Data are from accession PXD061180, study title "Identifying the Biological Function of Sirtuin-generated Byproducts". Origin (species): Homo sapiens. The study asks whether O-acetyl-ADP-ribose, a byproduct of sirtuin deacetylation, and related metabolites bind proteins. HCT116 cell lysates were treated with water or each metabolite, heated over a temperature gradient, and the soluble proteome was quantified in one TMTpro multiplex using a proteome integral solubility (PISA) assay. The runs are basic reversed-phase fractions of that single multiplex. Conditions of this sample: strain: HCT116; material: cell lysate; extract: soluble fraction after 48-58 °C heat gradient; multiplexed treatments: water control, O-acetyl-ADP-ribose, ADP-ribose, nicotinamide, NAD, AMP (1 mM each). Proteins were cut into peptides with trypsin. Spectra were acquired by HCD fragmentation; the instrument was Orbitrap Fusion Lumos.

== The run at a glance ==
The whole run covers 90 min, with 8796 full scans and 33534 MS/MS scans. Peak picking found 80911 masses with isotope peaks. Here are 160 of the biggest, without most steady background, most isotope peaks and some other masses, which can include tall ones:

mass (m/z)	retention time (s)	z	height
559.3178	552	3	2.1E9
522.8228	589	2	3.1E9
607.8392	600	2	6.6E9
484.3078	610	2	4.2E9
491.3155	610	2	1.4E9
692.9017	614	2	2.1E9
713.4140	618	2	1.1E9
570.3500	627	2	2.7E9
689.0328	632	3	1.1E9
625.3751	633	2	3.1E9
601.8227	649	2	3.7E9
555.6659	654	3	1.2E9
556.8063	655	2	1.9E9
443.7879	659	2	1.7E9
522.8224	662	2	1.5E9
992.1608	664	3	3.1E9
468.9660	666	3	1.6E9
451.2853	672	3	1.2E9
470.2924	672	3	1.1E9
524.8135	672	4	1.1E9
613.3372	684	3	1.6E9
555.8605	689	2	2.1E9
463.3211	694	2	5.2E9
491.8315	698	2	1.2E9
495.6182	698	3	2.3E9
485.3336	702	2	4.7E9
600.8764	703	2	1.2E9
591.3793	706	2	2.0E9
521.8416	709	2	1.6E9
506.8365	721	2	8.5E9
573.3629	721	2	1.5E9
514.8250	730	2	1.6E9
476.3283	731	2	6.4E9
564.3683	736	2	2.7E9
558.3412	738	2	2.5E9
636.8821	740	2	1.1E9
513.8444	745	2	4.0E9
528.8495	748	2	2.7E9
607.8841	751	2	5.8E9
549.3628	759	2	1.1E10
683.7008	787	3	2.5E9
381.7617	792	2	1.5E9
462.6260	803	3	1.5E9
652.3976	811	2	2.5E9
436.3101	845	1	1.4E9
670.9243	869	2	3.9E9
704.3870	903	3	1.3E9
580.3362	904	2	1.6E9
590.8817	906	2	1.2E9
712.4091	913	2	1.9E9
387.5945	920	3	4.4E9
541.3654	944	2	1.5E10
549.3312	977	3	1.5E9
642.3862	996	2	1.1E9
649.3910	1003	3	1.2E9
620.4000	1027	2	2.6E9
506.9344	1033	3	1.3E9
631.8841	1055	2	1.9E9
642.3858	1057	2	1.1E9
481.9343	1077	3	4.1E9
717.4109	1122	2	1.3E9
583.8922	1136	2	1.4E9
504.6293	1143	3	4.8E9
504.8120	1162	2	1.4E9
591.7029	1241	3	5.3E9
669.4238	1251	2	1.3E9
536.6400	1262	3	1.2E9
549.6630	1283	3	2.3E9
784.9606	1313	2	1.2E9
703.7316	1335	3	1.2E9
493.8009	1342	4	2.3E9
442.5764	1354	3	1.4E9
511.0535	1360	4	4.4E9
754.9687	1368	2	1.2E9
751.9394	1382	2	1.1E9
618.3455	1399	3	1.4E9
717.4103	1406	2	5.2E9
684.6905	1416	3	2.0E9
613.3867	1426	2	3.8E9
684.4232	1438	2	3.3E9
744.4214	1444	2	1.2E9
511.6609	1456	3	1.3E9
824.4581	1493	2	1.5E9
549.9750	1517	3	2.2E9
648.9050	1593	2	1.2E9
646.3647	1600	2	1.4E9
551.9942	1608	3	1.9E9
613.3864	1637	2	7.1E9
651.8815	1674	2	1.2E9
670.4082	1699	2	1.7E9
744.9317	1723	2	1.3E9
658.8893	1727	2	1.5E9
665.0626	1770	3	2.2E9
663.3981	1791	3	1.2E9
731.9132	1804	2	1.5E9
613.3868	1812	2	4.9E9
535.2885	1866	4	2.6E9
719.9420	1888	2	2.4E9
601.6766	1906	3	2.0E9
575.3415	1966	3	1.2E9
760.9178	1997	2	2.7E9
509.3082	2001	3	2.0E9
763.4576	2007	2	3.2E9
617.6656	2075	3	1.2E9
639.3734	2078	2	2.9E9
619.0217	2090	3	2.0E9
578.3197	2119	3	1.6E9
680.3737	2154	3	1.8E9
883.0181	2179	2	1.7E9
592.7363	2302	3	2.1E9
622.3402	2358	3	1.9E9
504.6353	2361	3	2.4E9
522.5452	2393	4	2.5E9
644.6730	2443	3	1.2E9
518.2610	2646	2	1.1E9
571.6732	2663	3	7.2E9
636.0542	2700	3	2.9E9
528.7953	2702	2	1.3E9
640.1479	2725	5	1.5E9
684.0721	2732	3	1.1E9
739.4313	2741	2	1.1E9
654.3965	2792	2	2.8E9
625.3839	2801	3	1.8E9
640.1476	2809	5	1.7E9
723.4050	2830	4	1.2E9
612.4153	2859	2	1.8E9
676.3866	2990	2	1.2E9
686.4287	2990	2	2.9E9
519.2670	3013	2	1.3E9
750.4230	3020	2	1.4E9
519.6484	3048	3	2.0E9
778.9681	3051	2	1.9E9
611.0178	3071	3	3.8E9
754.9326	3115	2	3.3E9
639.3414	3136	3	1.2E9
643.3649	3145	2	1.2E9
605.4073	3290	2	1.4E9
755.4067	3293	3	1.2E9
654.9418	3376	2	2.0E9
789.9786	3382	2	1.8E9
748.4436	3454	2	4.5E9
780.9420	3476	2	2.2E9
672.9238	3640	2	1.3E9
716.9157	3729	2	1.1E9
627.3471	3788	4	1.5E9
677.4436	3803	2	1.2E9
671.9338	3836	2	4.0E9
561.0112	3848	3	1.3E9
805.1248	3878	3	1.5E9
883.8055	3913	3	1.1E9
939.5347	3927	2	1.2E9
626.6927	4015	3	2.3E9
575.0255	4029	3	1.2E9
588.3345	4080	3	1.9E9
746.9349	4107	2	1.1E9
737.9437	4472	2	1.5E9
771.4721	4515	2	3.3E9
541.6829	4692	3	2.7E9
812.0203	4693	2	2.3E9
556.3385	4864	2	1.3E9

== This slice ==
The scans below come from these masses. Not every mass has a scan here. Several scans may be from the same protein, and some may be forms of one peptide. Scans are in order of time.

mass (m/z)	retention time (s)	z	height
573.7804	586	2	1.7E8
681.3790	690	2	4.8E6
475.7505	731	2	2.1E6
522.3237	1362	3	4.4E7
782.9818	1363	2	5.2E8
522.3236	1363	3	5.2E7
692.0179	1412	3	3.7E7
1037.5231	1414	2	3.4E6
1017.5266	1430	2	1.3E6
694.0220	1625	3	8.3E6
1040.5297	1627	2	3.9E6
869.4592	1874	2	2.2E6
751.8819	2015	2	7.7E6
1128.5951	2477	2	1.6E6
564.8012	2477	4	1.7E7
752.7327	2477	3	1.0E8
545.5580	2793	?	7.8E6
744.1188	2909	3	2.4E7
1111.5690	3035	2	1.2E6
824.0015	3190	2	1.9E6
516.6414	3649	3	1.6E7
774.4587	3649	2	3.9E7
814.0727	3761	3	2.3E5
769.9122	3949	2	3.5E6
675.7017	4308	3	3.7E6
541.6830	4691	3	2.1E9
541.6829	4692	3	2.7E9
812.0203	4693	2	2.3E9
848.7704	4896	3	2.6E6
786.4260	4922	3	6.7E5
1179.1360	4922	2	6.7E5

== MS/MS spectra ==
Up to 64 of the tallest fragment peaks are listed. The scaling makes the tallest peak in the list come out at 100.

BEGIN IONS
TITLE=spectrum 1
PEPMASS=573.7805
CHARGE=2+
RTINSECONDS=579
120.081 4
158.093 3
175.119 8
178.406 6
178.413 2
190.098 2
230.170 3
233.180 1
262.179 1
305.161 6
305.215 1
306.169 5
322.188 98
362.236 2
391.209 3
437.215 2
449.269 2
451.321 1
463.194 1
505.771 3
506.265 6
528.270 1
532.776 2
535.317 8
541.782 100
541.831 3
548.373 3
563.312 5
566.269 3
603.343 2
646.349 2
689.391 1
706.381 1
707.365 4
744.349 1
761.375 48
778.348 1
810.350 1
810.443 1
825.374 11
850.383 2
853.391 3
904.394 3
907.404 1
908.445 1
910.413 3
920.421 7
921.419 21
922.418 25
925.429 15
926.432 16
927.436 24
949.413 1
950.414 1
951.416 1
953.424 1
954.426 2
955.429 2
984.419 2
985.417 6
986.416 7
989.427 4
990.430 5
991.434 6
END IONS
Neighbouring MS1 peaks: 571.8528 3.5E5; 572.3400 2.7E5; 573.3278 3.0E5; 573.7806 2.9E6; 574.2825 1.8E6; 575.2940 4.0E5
Hits: {"(+304.21)-GSNM(+15.99)DFR": "99%"}
Assigned peaks:
imm. F: 120.081
y1-NH3: 158.093
y1: 175.119
y2-NH3: 305.161
whole tag: 305.215
y2: 322.188
b1: 362.236
y3: 437.215
b2: 449.269
a3: 535.317
precursor-CH4SO 2+: 541.782
b3: 563.312
b4-CH4SO: 646.349
b5-CH4SO: 761.375
b5: 825.374
b6-CH4SO: 908.445
b6-H2O: 954.426
b6-H2O iso1: 955.429

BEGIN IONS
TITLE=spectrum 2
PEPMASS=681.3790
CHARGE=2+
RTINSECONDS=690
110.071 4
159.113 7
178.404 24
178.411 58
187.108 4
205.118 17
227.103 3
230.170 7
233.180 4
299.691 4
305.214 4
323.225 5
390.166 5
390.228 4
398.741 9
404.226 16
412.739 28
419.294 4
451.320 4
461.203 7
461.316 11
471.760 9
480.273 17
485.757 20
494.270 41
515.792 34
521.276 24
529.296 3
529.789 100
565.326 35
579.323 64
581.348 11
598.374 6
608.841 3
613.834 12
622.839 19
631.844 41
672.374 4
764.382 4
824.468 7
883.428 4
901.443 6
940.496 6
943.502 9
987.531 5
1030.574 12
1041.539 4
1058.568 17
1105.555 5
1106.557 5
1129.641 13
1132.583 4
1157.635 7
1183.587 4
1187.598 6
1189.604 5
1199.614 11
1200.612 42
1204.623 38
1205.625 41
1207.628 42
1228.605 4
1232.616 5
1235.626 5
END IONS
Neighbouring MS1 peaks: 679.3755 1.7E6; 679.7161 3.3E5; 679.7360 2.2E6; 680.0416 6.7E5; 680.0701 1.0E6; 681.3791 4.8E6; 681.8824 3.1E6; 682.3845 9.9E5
Hits: {"(+304.21)-RHPEYAVSV": "99%"}
Assigned peaks:
imm. H: 110.071
y2-H2O: 187.108
y2: 205.118
int PE: 227.103
whole tag: 305.214
int PEY: 390.166
b4-NH3 2+: 404.226
b4 2+: 412.739
int PEYA: 461.203
b1: 461.316
b5-NH3 2+: 485.757
b5 2+: 494.270
b6-NH3 2+: 521.276
b6 2+: 529.789
b7 2+: 579.323
b2-NH3: 581.348
b2: 598.374
b8-H2O 2+: 613.834
b8 2+: 622.839
precursor-H2O 2+: 672.374
y7: 764.382
b4: 824.468
y8-H2O: 883.428
y8: 901.443
b5: 987.531
a6: 1030.574
b6-NH3: 1041.539
b6: 1058.568
a7: 1129.641
b7: 1157.635

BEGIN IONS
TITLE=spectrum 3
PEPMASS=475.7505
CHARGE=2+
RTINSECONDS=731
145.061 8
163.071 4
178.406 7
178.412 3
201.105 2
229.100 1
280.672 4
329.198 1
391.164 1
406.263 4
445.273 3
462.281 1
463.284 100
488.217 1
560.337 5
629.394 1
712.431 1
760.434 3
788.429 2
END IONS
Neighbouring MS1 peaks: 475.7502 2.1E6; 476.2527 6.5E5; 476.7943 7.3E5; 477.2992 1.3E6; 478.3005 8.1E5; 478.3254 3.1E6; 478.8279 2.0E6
Hits: {"(+304.21)-TGPPMGS": "95%"}
Assigned peaks:
y2-H2O: 145.061
y2: 163.071
int PM-CO: 201.105
int PM: 229.100
y4: 391.164
b1: 406.263
b2-H2O: 445.273
b2: 463.284
y5: 488.217
b3: 560.337
a5: 760.434
b5: 788.429

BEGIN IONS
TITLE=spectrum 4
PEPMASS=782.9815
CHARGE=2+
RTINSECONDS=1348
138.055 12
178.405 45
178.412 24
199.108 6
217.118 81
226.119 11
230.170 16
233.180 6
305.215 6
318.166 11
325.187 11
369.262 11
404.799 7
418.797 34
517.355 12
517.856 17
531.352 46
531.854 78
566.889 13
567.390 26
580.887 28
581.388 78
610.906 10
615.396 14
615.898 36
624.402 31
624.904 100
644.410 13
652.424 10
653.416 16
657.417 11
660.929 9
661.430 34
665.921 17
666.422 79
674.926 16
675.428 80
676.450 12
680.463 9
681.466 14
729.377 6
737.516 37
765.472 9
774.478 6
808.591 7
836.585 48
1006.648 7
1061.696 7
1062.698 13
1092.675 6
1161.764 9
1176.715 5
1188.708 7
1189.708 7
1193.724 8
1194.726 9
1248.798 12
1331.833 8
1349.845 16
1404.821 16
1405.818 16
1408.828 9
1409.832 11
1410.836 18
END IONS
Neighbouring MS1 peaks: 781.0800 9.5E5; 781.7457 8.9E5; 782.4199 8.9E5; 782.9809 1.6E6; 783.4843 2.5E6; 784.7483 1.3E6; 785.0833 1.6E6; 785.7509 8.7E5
Hits: {"(+304.21)-K(+304.21)VPQVSTPT": "99%"}
Assigned peaks:
y2-H2O: 199.108
y2: 217.118
whole tag: 305.215
y3: 318.166
int VPQ: 325.187
b4 2+: 531.352
b5 2+: 580.887
b6-H2O 2+: 615.396
b6 2+: 624.402
b7-H2O 2+: 665.921
b7 2+: 674.926
y7: 729.377
b1: 737.516
a2: 808.591
b2: 836.585
b4: 1061.696

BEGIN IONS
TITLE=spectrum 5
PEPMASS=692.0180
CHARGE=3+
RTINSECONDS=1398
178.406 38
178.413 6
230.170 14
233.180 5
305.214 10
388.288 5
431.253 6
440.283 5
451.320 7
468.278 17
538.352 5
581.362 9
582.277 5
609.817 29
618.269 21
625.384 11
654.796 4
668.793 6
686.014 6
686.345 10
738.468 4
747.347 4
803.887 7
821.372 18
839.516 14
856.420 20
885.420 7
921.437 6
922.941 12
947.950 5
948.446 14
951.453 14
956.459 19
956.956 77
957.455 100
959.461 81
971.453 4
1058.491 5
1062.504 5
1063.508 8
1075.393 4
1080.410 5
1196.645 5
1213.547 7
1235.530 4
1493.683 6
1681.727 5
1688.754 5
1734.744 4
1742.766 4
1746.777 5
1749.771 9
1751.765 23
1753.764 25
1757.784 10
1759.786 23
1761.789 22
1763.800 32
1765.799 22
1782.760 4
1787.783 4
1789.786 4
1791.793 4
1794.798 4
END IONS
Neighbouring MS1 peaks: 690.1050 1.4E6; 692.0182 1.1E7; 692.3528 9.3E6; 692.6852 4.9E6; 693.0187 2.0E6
Hits: {"(+304.21)-YIC(+57.02)DNQDTISSK(+304.21), carrying a sodium ion in place of a proton (+21.982 Da) at an undetermined site": "90%"}
Assigned peaks:
whole tag: 305.214
a1: 440.283
y1: 451.320
b1: 468.278
y2: 538.352
b2: 581.362
y8 2+: 609.817
y3: 625.384
precursor-H2O 3+: 686.014
precursor-NH3 3+: 686.345
y4: 738.468
y10 2+: 747.347
y11 2+: 803.887
y5: 839.516
b4: 856.420
b7: 1235.530
y10: 1493.683

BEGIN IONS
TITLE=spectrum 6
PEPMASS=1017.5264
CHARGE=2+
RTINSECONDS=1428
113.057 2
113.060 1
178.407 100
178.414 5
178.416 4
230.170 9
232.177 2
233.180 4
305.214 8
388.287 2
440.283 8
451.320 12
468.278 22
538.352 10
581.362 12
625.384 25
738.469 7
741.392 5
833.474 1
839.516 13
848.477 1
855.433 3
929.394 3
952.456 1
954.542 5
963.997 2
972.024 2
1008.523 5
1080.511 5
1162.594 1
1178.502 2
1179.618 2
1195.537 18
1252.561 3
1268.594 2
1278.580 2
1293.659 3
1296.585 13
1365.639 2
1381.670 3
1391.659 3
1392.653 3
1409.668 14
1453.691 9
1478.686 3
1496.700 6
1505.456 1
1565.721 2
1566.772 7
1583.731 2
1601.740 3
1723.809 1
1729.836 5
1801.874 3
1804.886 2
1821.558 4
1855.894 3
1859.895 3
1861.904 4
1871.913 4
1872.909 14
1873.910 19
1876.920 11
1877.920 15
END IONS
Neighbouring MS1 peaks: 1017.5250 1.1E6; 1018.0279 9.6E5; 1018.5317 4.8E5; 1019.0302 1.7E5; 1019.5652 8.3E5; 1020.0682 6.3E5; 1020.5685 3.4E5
Against scan 5, the neutral mass is about 39.99 Da lighter. The peaks in common include scan 5's b1, b2, y1, y2, y3, y4 and y5. Moved by the same mass: scan 5's b7 to 1195.537, y10 to 1453.691.
Hits: {"(+304.21)-YIC(+57.02)D(-18.01)NQDTISSK(+304.21)": "90%"}
Assigned peaks:
whole tag: 305.214
a1: 440.283
y1: 451.320
b1: 468.278
y2: 538.352
b2: 581.362
y3: 625.384
y4: 738.469
b3: 741.392
y5: 839.516
b5: 952.456
y6: 954.542
precursor-H2O 2+: 1008.523
b6: 1080.511
b7-NH3: 1178.502
y8-NH3: 1179.618
b7: 1195.537
a8: 1268.594
b8-H2O: 1278.580
y9: 1293.659
b8: 1296.585
a9: 1381.670
b9-H2O: 1391.659
b9-NH3: 1392.653
b9: 1409.668
y10: 1453.691
b10-H2O: 1478.686
b10: 1496.700
b11-H2O: 1565.721
y11: 1566.772
b11: 1583.731

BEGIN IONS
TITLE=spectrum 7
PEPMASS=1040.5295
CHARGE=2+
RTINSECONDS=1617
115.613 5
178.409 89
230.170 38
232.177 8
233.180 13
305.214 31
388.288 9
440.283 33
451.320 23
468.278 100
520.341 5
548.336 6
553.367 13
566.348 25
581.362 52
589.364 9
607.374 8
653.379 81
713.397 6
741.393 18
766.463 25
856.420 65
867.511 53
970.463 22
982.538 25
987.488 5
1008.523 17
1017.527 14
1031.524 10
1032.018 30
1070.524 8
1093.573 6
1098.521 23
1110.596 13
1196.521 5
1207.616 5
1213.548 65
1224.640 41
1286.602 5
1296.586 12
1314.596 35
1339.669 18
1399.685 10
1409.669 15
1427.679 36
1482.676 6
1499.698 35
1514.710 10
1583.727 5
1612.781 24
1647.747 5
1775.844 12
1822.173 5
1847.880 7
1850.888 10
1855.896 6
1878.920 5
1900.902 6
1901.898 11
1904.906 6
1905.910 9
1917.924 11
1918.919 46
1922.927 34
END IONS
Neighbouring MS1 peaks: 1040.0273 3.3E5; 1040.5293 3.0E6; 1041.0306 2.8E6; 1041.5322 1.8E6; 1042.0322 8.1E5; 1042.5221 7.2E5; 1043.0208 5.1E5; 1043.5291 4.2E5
Against scan 5, this peptide measures about 6.01 Da heavier. Recurring here: scan 5's b1, b2, b4 and y1. Moved by the same mass: scan 5's y10 to 1499.698.
Hits: {"(+304.21)-YIC(+57.02)DNQDTISS(+27.99)K(+304.21)": "90%"}
Assigned peaks:
whole tag: 305.214
a1: 440.283
y1: 451.320
b1: 468.278
y2-H2O: 548.336
a2: 553.367
y2: 566.348
b2: 581.362
y3: 653.379
a3: 713.397
b3: 741.393
y4: 766.463
b4: 856.420
y5: 867.511
b5: 970.463
y6: 982.538
precursor-H2O 2+: 1031.524
precursor-NH3 2+: 1032.018
a6: 1070.524
y7-NH3: 1093.573
b6: 1098.521
y7: 1110.596
b7-NH3: 1196.521
y8-NH3: 1207.616
b7: 1213.548
y8: 1224.640
a8: 1286.602
b8-H2O: 1296.586
b8: 1314.596
y9: 1339.669
a9: 1399.685
b9-H2O: 1409.669
b9: 1427.679
y10-NH3: 1482.676
y10: 1499.698
b10: 1514.710
y11: 1612.781

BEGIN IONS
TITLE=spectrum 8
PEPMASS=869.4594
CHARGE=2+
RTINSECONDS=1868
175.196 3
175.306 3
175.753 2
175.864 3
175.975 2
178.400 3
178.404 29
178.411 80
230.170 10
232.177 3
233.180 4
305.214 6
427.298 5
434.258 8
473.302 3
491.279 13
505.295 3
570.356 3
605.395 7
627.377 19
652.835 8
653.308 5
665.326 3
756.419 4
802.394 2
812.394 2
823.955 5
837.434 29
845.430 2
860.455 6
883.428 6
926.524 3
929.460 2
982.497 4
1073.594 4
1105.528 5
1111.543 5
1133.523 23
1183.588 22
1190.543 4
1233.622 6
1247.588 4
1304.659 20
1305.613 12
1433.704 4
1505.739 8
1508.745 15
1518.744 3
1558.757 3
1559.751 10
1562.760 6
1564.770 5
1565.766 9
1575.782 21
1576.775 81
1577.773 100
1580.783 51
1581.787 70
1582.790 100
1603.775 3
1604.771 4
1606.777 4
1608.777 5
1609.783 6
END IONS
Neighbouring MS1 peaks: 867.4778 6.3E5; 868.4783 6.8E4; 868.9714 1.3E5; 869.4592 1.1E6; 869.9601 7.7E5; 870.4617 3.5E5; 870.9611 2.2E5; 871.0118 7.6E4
Hits: {"(+304.21)-EAC(+57.02)FAVEGPK(+304.21) + a sodium ion in place of a proton (+21.982 Da) (site open)": "40%", "something else": "60%"}
Assigned peaks:
whole tag: 305.214
b1: 434.258
b2: 505.295
y3: 605.395
y9 2+: 652.835
b3: 665.326
y4: 756.419
b4: 812.394
precursor-H2O 2+: 860.455
b5: 883.428
y6: 926.524
b6: 982.497
y7: 1073.594
a7: 1105.528
b7: 1133.523
b8: 1190.543
y8: 1233.622
y9: 1304.659

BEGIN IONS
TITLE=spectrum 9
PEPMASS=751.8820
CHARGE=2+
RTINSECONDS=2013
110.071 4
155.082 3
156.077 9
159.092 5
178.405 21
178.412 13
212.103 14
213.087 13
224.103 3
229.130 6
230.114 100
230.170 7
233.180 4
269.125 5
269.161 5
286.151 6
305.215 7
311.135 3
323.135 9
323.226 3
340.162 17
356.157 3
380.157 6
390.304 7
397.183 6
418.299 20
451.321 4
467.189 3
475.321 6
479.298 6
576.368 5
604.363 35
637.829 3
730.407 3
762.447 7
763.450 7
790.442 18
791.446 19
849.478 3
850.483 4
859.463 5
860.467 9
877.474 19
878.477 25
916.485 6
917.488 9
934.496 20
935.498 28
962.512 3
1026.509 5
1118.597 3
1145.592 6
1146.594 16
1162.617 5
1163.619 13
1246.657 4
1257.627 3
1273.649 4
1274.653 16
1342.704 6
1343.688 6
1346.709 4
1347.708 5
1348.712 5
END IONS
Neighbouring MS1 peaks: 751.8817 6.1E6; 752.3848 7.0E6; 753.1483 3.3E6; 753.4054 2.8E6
Hits: {"(+304.21)-IGEWSGPNQPN": "99%"}
Assigned peaks:
int GP: 155.082
imm. W: 159.092
y2-H2O: 212.103
y2-NH3: 213.087
y2: 230.114
int GPN: 269.125
whole tag: 305.215
y3-H2O: 340.162
int SGPN: 356.157
a1: 390.304
int GPNQ: 397.183
b1: 418.299
b2: 475.321
a3: 576.368
b3: 604.363
a4: 762.447
b4: 790.442
a5: 849.478
b5-H2O: 859.463
b5: 877.474
b6-H2O: 916.485
b6: 934.496
b8: 1145.592
b9: 1273.649

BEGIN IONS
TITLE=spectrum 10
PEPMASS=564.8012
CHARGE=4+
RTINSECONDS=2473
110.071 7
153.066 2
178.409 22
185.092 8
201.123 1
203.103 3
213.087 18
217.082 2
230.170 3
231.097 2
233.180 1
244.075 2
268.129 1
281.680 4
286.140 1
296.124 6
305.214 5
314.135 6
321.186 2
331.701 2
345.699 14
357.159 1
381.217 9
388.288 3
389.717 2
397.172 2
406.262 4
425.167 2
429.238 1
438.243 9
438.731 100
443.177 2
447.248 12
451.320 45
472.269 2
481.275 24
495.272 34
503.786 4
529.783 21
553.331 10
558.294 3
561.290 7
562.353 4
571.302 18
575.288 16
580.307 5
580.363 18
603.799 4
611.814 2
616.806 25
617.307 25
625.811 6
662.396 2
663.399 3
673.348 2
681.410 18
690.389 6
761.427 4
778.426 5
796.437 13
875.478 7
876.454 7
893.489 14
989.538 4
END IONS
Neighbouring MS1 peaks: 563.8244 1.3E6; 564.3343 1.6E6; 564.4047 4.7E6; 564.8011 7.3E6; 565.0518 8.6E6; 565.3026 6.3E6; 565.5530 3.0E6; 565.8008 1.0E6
Hits: {"(+304.21)-TFHADIC(+57.02)TLPDTEK(+304.21)": "99%"}
Assigned peaks:
imm. H: 110.071
int PD-CO: 185.092
int TE-CO: 203.103
int PD: 213.087
int DT: 217.082
int TE: 231.097
y2-H2O 2+: 281.680
int PDT-H2O: 296.124
whole tag: 305.214
int PDT: 314.135
b3 2+: 345.699
b4 2+: 381.217
y4-H2O 2+: 389.717
b1: 406.262
y5-H2O 2+: 438.243
b5 2+: 438.731
int PDTE: 443.177
y5 2+: 447.248
y1: 451.320
b6 2+: 495.272
y6 2+: 503.786
b2: 553.331
y2-H2O: 562.353
b7 2+: 575.288
y2: 580.363
b8-H2O 2+: 616.806
b8-H2O 2+ iso1: 617.307
b8 2+: 625.811
a3: 662.396
y3-H2O: 663.399
b9-H2O 2+: 673.348
y3: 681.410
b3: 690.389
b4: 761.427
y4-H2O: 778.426
y4: 796.437
y5-H2O: 875.478
b5: 876.454
y5: 893.489
b6: 989.538

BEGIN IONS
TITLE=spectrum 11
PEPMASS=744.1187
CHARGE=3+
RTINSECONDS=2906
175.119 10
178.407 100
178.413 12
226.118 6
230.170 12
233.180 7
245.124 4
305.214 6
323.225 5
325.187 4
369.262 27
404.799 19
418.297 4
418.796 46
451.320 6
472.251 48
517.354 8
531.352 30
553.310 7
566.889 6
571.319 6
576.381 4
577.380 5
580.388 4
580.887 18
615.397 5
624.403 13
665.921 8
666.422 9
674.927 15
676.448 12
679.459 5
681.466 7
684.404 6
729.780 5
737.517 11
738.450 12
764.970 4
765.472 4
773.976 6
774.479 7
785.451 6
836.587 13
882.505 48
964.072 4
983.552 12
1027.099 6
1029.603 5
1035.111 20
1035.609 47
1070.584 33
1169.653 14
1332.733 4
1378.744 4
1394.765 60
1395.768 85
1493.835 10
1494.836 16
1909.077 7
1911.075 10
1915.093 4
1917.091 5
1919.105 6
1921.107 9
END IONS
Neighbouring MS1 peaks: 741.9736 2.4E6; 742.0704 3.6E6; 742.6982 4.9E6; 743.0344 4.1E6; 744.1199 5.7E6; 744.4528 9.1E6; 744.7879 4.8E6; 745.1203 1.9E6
Against scan 4, this peptide measures about 665.39 Da heavier. Recurring here: scan 4's b1, b2, b4 2+, b5 2+, b6 2+ and b7 2+. Shifted by that mass: that scan's y2 to 882.505 (y8 here), y3 to 983.552 (y9 here), y7 to 1394.765 (y13 here).
Hits: {"(+304.21)-K(+304.21)VPQVSTPTLVE(-18.01)VSR": "80%", "(+304.21)-K(+304.21)VPQVSTPTLVEVS(-18.01)R": "10%"}
Too few site-determining ions to place the modification firmly.
Assigned peaks (best match):
y1: 175.119
int PQ: 226.118
y2-NH3: 245.124
whole tag: 305.214
int VPQ: 325.187
b1 2+: 369.262
b2 2+: 418.796
y4: 472.251
b4 2+: 531.352
y5-H2O: 553.310
y5: 571.319
b5 2+: 580.887
b6-H2O 2+: 615.397
b6 2+: 624.403
b7-H2O 2+: 665.921
b7-H2O 2+ iso1: 666.422
b7 2+: 674.927
y6: 684.404
b1: 737.517
precursor-NH3 3+: 738.450
b9-H2O 2+: 764.970
b9-H2O 2+ iso1: 765.472
b9 2+: 773.976
b9 2+ iso1: 774.479
y7: 785.451
b2: 836.587
y8: 882.505
y9: 983.552
y10: 1070.584
y11: 1169.653
y13: 1394.765
y13 iso1: 1395.768
y14: 1493.835
y14 iso1: 1494.836

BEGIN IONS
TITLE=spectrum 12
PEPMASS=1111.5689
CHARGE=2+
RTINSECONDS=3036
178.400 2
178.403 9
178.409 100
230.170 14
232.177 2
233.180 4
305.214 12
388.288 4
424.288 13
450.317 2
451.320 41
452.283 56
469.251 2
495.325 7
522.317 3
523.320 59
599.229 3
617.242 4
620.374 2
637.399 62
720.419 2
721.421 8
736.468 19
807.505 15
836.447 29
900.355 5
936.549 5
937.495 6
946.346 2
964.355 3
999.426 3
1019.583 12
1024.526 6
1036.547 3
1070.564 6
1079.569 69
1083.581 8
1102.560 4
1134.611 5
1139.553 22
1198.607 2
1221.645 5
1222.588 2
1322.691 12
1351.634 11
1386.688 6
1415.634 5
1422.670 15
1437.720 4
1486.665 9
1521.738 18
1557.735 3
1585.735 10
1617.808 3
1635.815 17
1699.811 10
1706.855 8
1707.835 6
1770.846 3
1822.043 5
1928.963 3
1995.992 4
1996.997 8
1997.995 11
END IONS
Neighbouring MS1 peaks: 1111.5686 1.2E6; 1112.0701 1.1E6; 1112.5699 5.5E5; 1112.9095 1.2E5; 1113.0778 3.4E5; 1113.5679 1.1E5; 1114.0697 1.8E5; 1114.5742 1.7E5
Hits: {"(+304.21)-FAPTDTSDM(+15.99)EAVWK(+304.21)": "99%"}
Assigned peaks:
whole tag: 305.214
a1: 424.288
y1: 451.320
b1: 452.283
a2: 495.325
b2: 523.320
int PTDTSD: 617.242
b3: 620.374
y2: 637.399
b4: 721.421
y3: 736.468
y4: 807.505
b5: 836.447
y5: 936.549
b6: 937.495
y6-CH4SO: 1019.583
b7: 1024.526
precursor-CH4SO 2+: 1079.569
y6: 1083.581
precursor-H2O 2+: 1102.560
y7-CH4SO: 1134.611
b8: 1139.553
y7: 1198.607
y8-CH4SO: 1221.645
b9-CH4SO: 1222.588
y9-CH4SO: 1322.691
b10-CH4SO: 1351.634
y9: 1386.688
b10: 1415.634
b11-CH4SO: 1422.670
y10-CH4SO: 1437.720
b11: 1486.665
b12-CH4SO: 1521.738
a12: 1557.735
b12: 1585.735
y12-CH4SO: 1635.815
y12: 1699.811
y13-CH4SO: 1706.855
y13: 1770.846

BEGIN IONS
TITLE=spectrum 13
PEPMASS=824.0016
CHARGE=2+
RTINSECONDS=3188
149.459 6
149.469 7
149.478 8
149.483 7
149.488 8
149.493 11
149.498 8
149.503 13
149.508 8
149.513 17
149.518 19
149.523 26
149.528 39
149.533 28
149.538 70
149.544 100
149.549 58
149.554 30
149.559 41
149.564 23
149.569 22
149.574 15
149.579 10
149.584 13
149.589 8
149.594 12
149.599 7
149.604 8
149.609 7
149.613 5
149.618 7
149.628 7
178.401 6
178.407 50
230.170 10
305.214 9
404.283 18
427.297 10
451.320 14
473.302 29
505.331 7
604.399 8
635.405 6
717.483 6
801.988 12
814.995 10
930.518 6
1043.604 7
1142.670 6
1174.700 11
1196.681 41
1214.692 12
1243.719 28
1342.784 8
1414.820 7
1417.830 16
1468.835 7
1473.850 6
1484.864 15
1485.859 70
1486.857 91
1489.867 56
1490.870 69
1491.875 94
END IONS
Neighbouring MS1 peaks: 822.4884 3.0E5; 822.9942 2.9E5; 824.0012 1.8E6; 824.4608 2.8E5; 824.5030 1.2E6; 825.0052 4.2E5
Hits: {"(+304.21)-VTVLTLQDK(+304.21) and a sodium ion in place of a proton (+21.982 Da), position not fixed by the fragments": "40%", "something else": "60%"}
Assigned peaks:
whole tag: 305.214
b1: 404.283
y1: 451.320
b2: 505.331
b3: 604.399
b4: 717.483
precursor-H2O 2+: 814.995
y5: 930.518
y6: 1043.604
y7: 1142.670
b8: 1196.681
y8: 1243.719

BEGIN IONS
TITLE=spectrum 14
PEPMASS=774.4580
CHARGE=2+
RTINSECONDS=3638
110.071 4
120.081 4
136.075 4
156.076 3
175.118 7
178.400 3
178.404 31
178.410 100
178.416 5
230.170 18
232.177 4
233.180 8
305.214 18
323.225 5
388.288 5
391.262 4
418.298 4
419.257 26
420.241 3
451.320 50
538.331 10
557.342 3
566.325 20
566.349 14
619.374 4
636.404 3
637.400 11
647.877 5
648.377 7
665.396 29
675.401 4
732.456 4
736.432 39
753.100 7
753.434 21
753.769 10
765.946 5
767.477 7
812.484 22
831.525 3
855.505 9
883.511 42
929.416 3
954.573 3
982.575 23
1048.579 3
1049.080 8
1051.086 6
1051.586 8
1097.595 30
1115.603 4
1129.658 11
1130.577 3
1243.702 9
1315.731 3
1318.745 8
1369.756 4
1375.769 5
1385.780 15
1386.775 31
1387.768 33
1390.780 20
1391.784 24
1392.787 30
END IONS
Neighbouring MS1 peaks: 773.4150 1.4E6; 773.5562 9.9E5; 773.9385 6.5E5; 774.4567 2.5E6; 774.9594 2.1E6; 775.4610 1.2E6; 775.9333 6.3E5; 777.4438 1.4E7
Hits: {"(+304.21)-NFVAFVDK(+304.21)": "99%"}
Assigned peaks:
imm. F: 120.081
whole tag: 305.214
a1: 391.262
b1: 419.257
y1: 451.320
a2: 538.331
b2: 566.325
y2: 566.349
a3: 637.400
b3: 665.396
b4: 736.432
precursor-NH3 2+: 765.946
y4: 812.484
a6: 954.573
b6: 982.575
b7: 1097.595
y7: 1129.658

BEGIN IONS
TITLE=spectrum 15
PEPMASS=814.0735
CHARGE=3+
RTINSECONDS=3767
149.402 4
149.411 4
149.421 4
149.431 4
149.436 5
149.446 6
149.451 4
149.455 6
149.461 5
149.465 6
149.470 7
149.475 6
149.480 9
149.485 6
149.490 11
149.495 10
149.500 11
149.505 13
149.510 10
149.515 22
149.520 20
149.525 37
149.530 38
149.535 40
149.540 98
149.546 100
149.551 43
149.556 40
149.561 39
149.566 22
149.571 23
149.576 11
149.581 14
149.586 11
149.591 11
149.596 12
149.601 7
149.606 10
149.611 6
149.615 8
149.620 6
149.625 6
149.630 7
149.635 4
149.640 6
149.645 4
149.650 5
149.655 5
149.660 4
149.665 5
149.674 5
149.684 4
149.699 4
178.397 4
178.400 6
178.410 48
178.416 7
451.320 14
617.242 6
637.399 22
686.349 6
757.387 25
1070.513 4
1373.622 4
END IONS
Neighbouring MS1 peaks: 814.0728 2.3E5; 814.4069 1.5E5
Hits: {"(+304.21)-SM(+15.99)FAPTDTSDMEAVWK(+304.21)": "65%", "something else": "35%"}
Assigned peaks:
y1: 451.320
y2: 637.399
b3: 686.349
b4: 757.387
b7: 1070.513
b10: 1373.622

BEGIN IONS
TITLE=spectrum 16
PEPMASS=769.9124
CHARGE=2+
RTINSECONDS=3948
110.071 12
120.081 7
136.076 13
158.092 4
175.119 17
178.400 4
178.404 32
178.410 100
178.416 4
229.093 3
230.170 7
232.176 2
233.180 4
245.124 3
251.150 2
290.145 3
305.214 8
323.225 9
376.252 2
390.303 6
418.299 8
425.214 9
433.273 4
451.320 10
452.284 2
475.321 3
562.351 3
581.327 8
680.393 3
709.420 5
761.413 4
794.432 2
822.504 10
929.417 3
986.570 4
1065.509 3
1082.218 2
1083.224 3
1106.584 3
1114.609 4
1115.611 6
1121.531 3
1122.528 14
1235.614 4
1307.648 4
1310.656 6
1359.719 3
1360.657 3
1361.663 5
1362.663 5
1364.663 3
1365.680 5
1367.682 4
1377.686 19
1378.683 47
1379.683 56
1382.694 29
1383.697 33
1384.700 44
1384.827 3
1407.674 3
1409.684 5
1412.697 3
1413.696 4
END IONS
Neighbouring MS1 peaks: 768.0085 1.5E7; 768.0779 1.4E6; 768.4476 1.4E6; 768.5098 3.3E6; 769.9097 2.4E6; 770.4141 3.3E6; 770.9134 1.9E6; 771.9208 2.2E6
Hits: {"(+304.21)-LGSFLYEYSR": "85%", "something else": "15%"}
Assigned peaks:
imm. F: 120.081
imm. Y: 136.076
y1-NH3: 158.092
y1: 175.119
y2-NH3: 245.124
whole tag: 305.214
a1: 390.303
b1: 418.299
y3: 425.214
b2: 475.321
b3: 562.351
b4: 709.420
b5: 822.504
b7: 1114.609
y9: 1121.531

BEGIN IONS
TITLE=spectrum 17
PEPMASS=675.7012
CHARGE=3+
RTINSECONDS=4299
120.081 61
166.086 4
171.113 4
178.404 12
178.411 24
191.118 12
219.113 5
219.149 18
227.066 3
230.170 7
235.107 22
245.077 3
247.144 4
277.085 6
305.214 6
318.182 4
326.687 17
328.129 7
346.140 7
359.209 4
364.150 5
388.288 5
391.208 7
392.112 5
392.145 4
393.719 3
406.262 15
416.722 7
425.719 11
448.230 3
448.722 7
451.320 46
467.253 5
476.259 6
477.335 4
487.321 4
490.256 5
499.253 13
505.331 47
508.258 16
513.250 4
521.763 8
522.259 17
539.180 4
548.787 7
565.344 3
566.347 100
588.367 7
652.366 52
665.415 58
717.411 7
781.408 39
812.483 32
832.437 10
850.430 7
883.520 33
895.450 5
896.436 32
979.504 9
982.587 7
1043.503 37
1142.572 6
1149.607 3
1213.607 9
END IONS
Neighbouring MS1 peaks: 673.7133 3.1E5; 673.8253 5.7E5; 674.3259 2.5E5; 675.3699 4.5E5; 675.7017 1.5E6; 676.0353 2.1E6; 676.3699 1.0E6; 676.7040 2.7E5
Against scan 14, the neutral mass is about 477.18 Da heavier. The peaks in common include scan 14's y1, y2 and y4. Shifted by that mass: that scan's b1 to 896.436 (b5 here), b2 to 1043.503 (b6 here), b3 to 1142.572 (b7 here), b4 to 1213.607 (b8 here).
Hits: {"(+304.21)-TVM(+15.99)EN(+0.98)FVAFVDK(+304.21)": "95%"}
Assigned peaks:
imm. F: 120.081
int VA: 171.113
int AF-CO: 191.118
int AF: 219.113
int FV-CO: 219.149
int EN(+0.98)-H2O: 227.066
int EN(+0.98): 245.077
int FV: 247.144
int M(+15.99)E: 277.085
whole tag: 305.214
int FVA: 318.182
int M(+15.99)EN(+0.98): 392.112
int EN(+0.98)F: 392.145
b1: 406.262
y1: 451.320
a2: 477.335
b2-H2O: 487.321
b2: 505.331
int M(+15.99)EN(+0.98)F: 539.180
y2: 566.347
b3-CH4SO: 588.367
b3: 652.366
y3: 665.415
b4-CH4SO: 717.411
b4: 781.408
y4: 812.483
b5-CH4SO: 832.437
y5: 883.520
b5: 896.436
b6-CH4SO: 979.504
y6: 982.587
b6: 1043.503
b7: 1142.572
b8-CH4SO: 1149.607
b8: 1213.607

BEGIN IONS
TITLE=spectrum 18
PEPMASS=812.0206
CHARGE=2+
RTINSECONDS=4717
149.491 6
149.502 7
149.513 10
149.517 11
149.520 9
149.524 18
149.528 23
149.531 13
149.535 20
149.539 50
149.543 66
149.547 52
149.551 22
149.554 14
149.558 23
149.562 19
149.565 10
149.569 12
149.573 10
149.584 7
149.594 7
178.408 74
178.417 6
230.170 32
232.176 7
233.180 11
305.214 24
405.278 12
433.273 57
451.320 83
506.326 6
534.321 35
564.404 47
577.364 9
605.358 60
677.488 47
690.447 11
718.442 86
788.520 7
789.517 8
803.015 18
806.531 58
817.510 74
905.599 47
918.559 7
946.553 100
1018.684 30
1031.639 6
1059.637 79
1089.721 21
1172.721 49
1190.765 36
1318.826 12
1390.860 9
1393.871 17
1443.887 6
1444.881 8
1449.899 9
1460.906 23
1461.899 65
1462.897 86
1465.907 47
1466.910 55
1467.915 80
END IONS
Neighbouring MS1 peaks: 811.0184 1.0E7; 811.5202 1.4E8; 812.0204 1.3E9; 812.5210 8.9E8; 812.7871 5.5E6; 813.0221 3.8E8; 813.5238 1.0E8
Hits: {"(+304.21)-QTALVELLK(+304.21)": "99%"}
Assigned peaks:
whole tag: 305.214
a1: 405.278
b1: 433.273
y1: 451.320
a2: 506.326
b2: 534.321
y2: 564.404
a3: 577.364
b3: 605.358
y3: 677.488
a4: 690.447
b4: 718.442
y4-H2O: 788.520
a5: 789.517
precursor-H2O 2+: 803.015
y4: 806.531
b5: 817.510
y5: 905.599
a6: 918.559
b6: 946.553
y6: 1018.684
a7: 1031.639
b7: 1059.637
y7: 1089.721
b8: 1172.721
y8: 1190.765

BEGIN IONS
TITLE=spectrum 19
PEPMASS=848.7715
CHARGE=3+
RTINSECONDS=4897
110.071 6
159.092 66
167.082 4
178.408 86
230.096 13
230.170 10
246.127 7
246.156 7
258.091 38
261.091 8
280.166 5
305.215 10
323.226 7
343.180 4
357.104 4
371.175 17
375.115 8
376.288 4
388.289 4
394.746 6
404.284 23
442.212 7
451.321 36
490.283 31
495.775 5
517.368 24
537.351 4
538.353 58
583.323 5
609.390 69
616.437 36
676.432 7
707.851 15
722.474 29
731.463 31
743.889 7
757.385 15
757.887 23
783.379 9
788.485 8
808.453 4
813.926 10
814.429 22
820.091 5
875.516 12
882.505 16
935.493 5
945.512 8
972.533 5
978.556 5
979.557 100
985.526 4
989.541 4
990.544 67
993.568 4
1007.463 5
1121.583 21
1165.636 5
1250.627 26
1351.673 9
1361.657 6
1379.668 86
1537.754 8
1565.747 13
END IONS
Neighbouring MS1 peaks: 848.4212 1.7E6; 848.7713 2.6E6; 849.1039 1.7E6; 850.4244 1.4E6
Hits: {"(+304.21)-VIVDGSDMEEWPC(+57.02)IASK(+304.21)": "99%"}
Assigned peaks:
imm. W: 159.092
int PC(+57.02)-CO: 230.096
int PC(+57.02): 258.091
int ME: 261.091
whole tag: 305.215
int PC(+57.02)I: 371.175
int DGSD: 375.115
a1: 376.288
b1: 404.284
int PC(+57.02)IA: 442.212
y1: 451.321
y6 2+: 490.283
b2: 517.368
y2: 538.353
y7 2+: 583.323
y3: 609.390
b3: 616.437
y4: 722.474
b4: 731.463
b5: 788.485
b6: 875.516
y5: 882.505
b7-H2O: 972.533
y6: 979.557
b7: 990.544
b8: 1121.583
y7: 1165.636
b9: 1250.627
a10: 1351.673
b10-H2O: 1361.657
b10: 1379.668
a11: 1537.754
b11: 1565.747

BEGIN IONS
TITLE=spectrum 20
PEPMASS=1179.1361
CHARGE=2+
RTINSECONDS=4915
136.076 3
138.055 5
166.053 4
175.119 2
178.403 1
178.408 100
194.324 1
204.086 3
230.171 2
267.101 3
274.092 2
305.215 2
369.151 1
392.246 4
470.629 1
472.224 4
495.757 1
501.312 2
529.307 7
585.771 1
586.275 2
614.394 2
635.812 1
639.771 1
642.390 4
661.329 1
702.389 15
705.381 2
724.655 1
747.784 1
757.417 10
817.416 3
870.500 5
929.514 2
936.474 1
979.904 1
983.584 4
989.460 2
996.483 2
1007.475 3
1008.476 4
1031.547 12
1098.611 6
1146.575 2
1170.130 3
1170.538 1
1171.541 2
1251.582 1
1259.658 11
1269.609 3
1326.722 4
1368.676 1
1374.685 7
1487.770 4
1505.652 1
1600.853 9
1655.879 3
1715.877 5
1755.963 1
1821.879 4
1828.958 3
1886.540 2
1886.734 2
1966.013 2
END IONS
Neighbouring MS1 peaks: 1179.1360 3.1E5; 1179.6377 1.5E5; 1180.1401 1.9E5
Hits: {"(+304.21)-SHIDLIDLDTIDVSNLNR": "99%"}
Assigned peaks:
y1: 175.119
whole tag: 305.215
b1: 392.246
a2: 501.312
b2: 529.307
a3: 614.394
b3: 642.390
y6: 702.389
b10-H2O 2+: 705.381
b4: 757.417
y7: 817.416
b5: 870.500
b6: 983.584
y9: 1031.547
b7: 1098.611
y10: 1146.575
precursor-H2O 2+: 1170.130
y11: 1259.658
b9: 1326.722
y12: 1374.685
y13: 1487.770
y14: 1600.853
b12: 1655.879
y15: 1715.877
y16: 1828.958
y17: 1966.013

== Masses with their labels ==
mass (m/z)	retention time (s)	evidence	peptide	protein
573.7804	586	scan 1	(+304.21)-GSNM(+15.99)DFR	EIF4H
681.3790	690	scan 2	(+304.21)-RHPEYAVSV	ALB of Bos taurus, a contaminant
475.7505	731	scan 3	(+304.21)-TGPPMGS	EIF4H
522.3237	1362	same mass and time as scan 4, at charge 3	(+304.21)-K(+304.21)VPQVSTPT	ALB of Bos taurus, a contaminant
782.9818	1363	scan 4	(+304.21)-K(+304.21)VPQVSTPT	ALB of Bos taurus, a contaminant
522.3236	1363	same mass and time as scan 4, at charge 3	(+304.21)-K(+304.21)VPQVSTPT	ALB of Bos taurus, a contaminant
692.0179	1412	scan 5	(+304.21)-YIC(+57.02)DNQDTISSK(+304.21) plus a sodium ion in place of a proton (+21.982 Da), site not determined	ALB of Bos taurus, a contaminant
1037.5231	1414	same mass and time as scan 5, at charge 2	(+304.21)-YIC(+57.02)DNQDTISSK(+304.21) + a sodium ion in place of a proton (+21.982 Da) (site open)	ALB of Bos taurus, a contaminant
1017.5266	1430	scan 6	(+304.21)-YIC(+57.02)D(-18.01)NQDTISSK(+304.21)	ALB of Bos taurus, a contaminant
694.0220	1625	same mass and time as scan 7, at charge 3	(+304.21)-YIC(+57.02)DNQDTISS(+27.99)K(+304.21)	ALB of Bos taurus, a contaminant
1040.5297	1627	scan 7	(+304.21)-YIC(+57.02)DNQDTISS(+27.99)K(+304.21)	ALB of Bos taurus, a contaminant
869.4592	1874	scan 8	(+304.21)-EAC(+57.02)FAVEGPK(+304.21) + a sodium ion in place of a proton (+21.982 Da) (site open) (only a guess)	ALB of Bos taurus, a contaminant, if the peptide is right
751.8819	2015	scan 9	(+304.21)-IGEWSGPNQPN	TNRC6B
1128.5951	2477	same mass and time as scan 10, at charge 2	(+304.21)-TFHADIC(+57.02)TLPDTEK(+304.21)	ALB of Bos taurus, a contaminant
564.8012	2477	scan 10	(+304.21)-TFHADIC(+57.02)TLPDTEK(+304.21)	ALB of Bos taurus, a contaminant
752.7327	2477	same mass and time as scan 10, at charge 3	(+304.21)-TFHADIC(+57.02)TLPDTEK(+304.21)	ALB of Bos taurus, a contaminant
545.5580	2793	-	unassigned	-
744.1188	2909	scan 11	(+304.21)-K(+304.21)VPQVSTPTLVE(-18.01)VSR (site uncertain)	ALB of Bos taurus, a contaminant
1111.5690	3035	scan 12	(+304.21)-FAPTDTSDM(+15.99)EAVWK(+304.21)	VAPB
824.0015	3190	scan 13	(+304.21)-VTVLTLQDK(+304.21), carrying a sodium ion in place of a proton (+21.982 Da) at an undetermined site (only a guess)	UBA2, if the peptide is right
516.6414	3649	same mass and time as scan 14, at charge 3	(+304.21)-NFVAFVDK(+304.21)	ALB of Bos taurus, a contaminant
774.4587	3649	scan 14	(+304.21)-NFVAFVDK(+304.21)	ALB of Bos taurus, a contaminant
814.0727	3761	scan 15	(+304.21)-SM(+15.99)FAPTDTSDMEAVWK(+304.21) (uncertain)	VAPB, if the peptide is right
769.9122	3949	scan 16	(+304.21)-LGSFLYEYSR	ALB of Bos taurus, a contaminant
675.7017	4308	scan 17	(+304.21)-TVM(+15.99)EN(+0.98)FVAFVDK(+304.21)	ALB of Bos taurus, a contaminant
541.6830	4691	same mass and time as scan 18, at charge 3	(+304.21)-QTALVELLK(+304.21)	ALB of Bos taurus, a contaminant
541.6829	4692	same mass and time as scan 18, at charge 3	(+304.21)-QTALVELLK(+304.21)	ALB of Bos taurus, a contaminant
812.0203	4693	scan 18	(+304.21)-QTALVELLK(+304.21)	ALB of Bos taurus, a contaminant
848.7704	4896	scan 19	(+304.21)-VIVDGSDMEEWPC(+57.02)IASK(+304.21)	TNRC6B
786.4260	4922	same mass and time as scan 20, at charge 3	(+304.21)-SHIDLIDLDTIDVSNLNR	UBA2
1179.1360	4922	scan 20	(+304.21)-SHIDLIDLDTIDVSNLNR	UBA2

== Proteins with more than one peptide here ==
- Scans 1 and 3: 2 peptides of Eukaryotic translation initiation factor 4H (EIF4H, Q15056). These scans cover residues 176-182 and 192-198 of its 248 residues.
- Scans 2, 4, 5, 6, 7, 10, 11, 14, 16, 17 and 18: 9 peptides of Albumin (ALB, P02769, Bos taurus), a common contaminant. These scans cover residues 286-297, 350-368, 437-451, 531-544, 549-557 and 569-580 of its 607 residues. Scan 8 may belong here too.
- Scans 9 and 19: 2 peptides of Trinucleotide repeat-containing gene 6B protein (TNRC6B, Q9UPQ9). These scans cover residues 190-206 and 522-532 of its 1833 residues.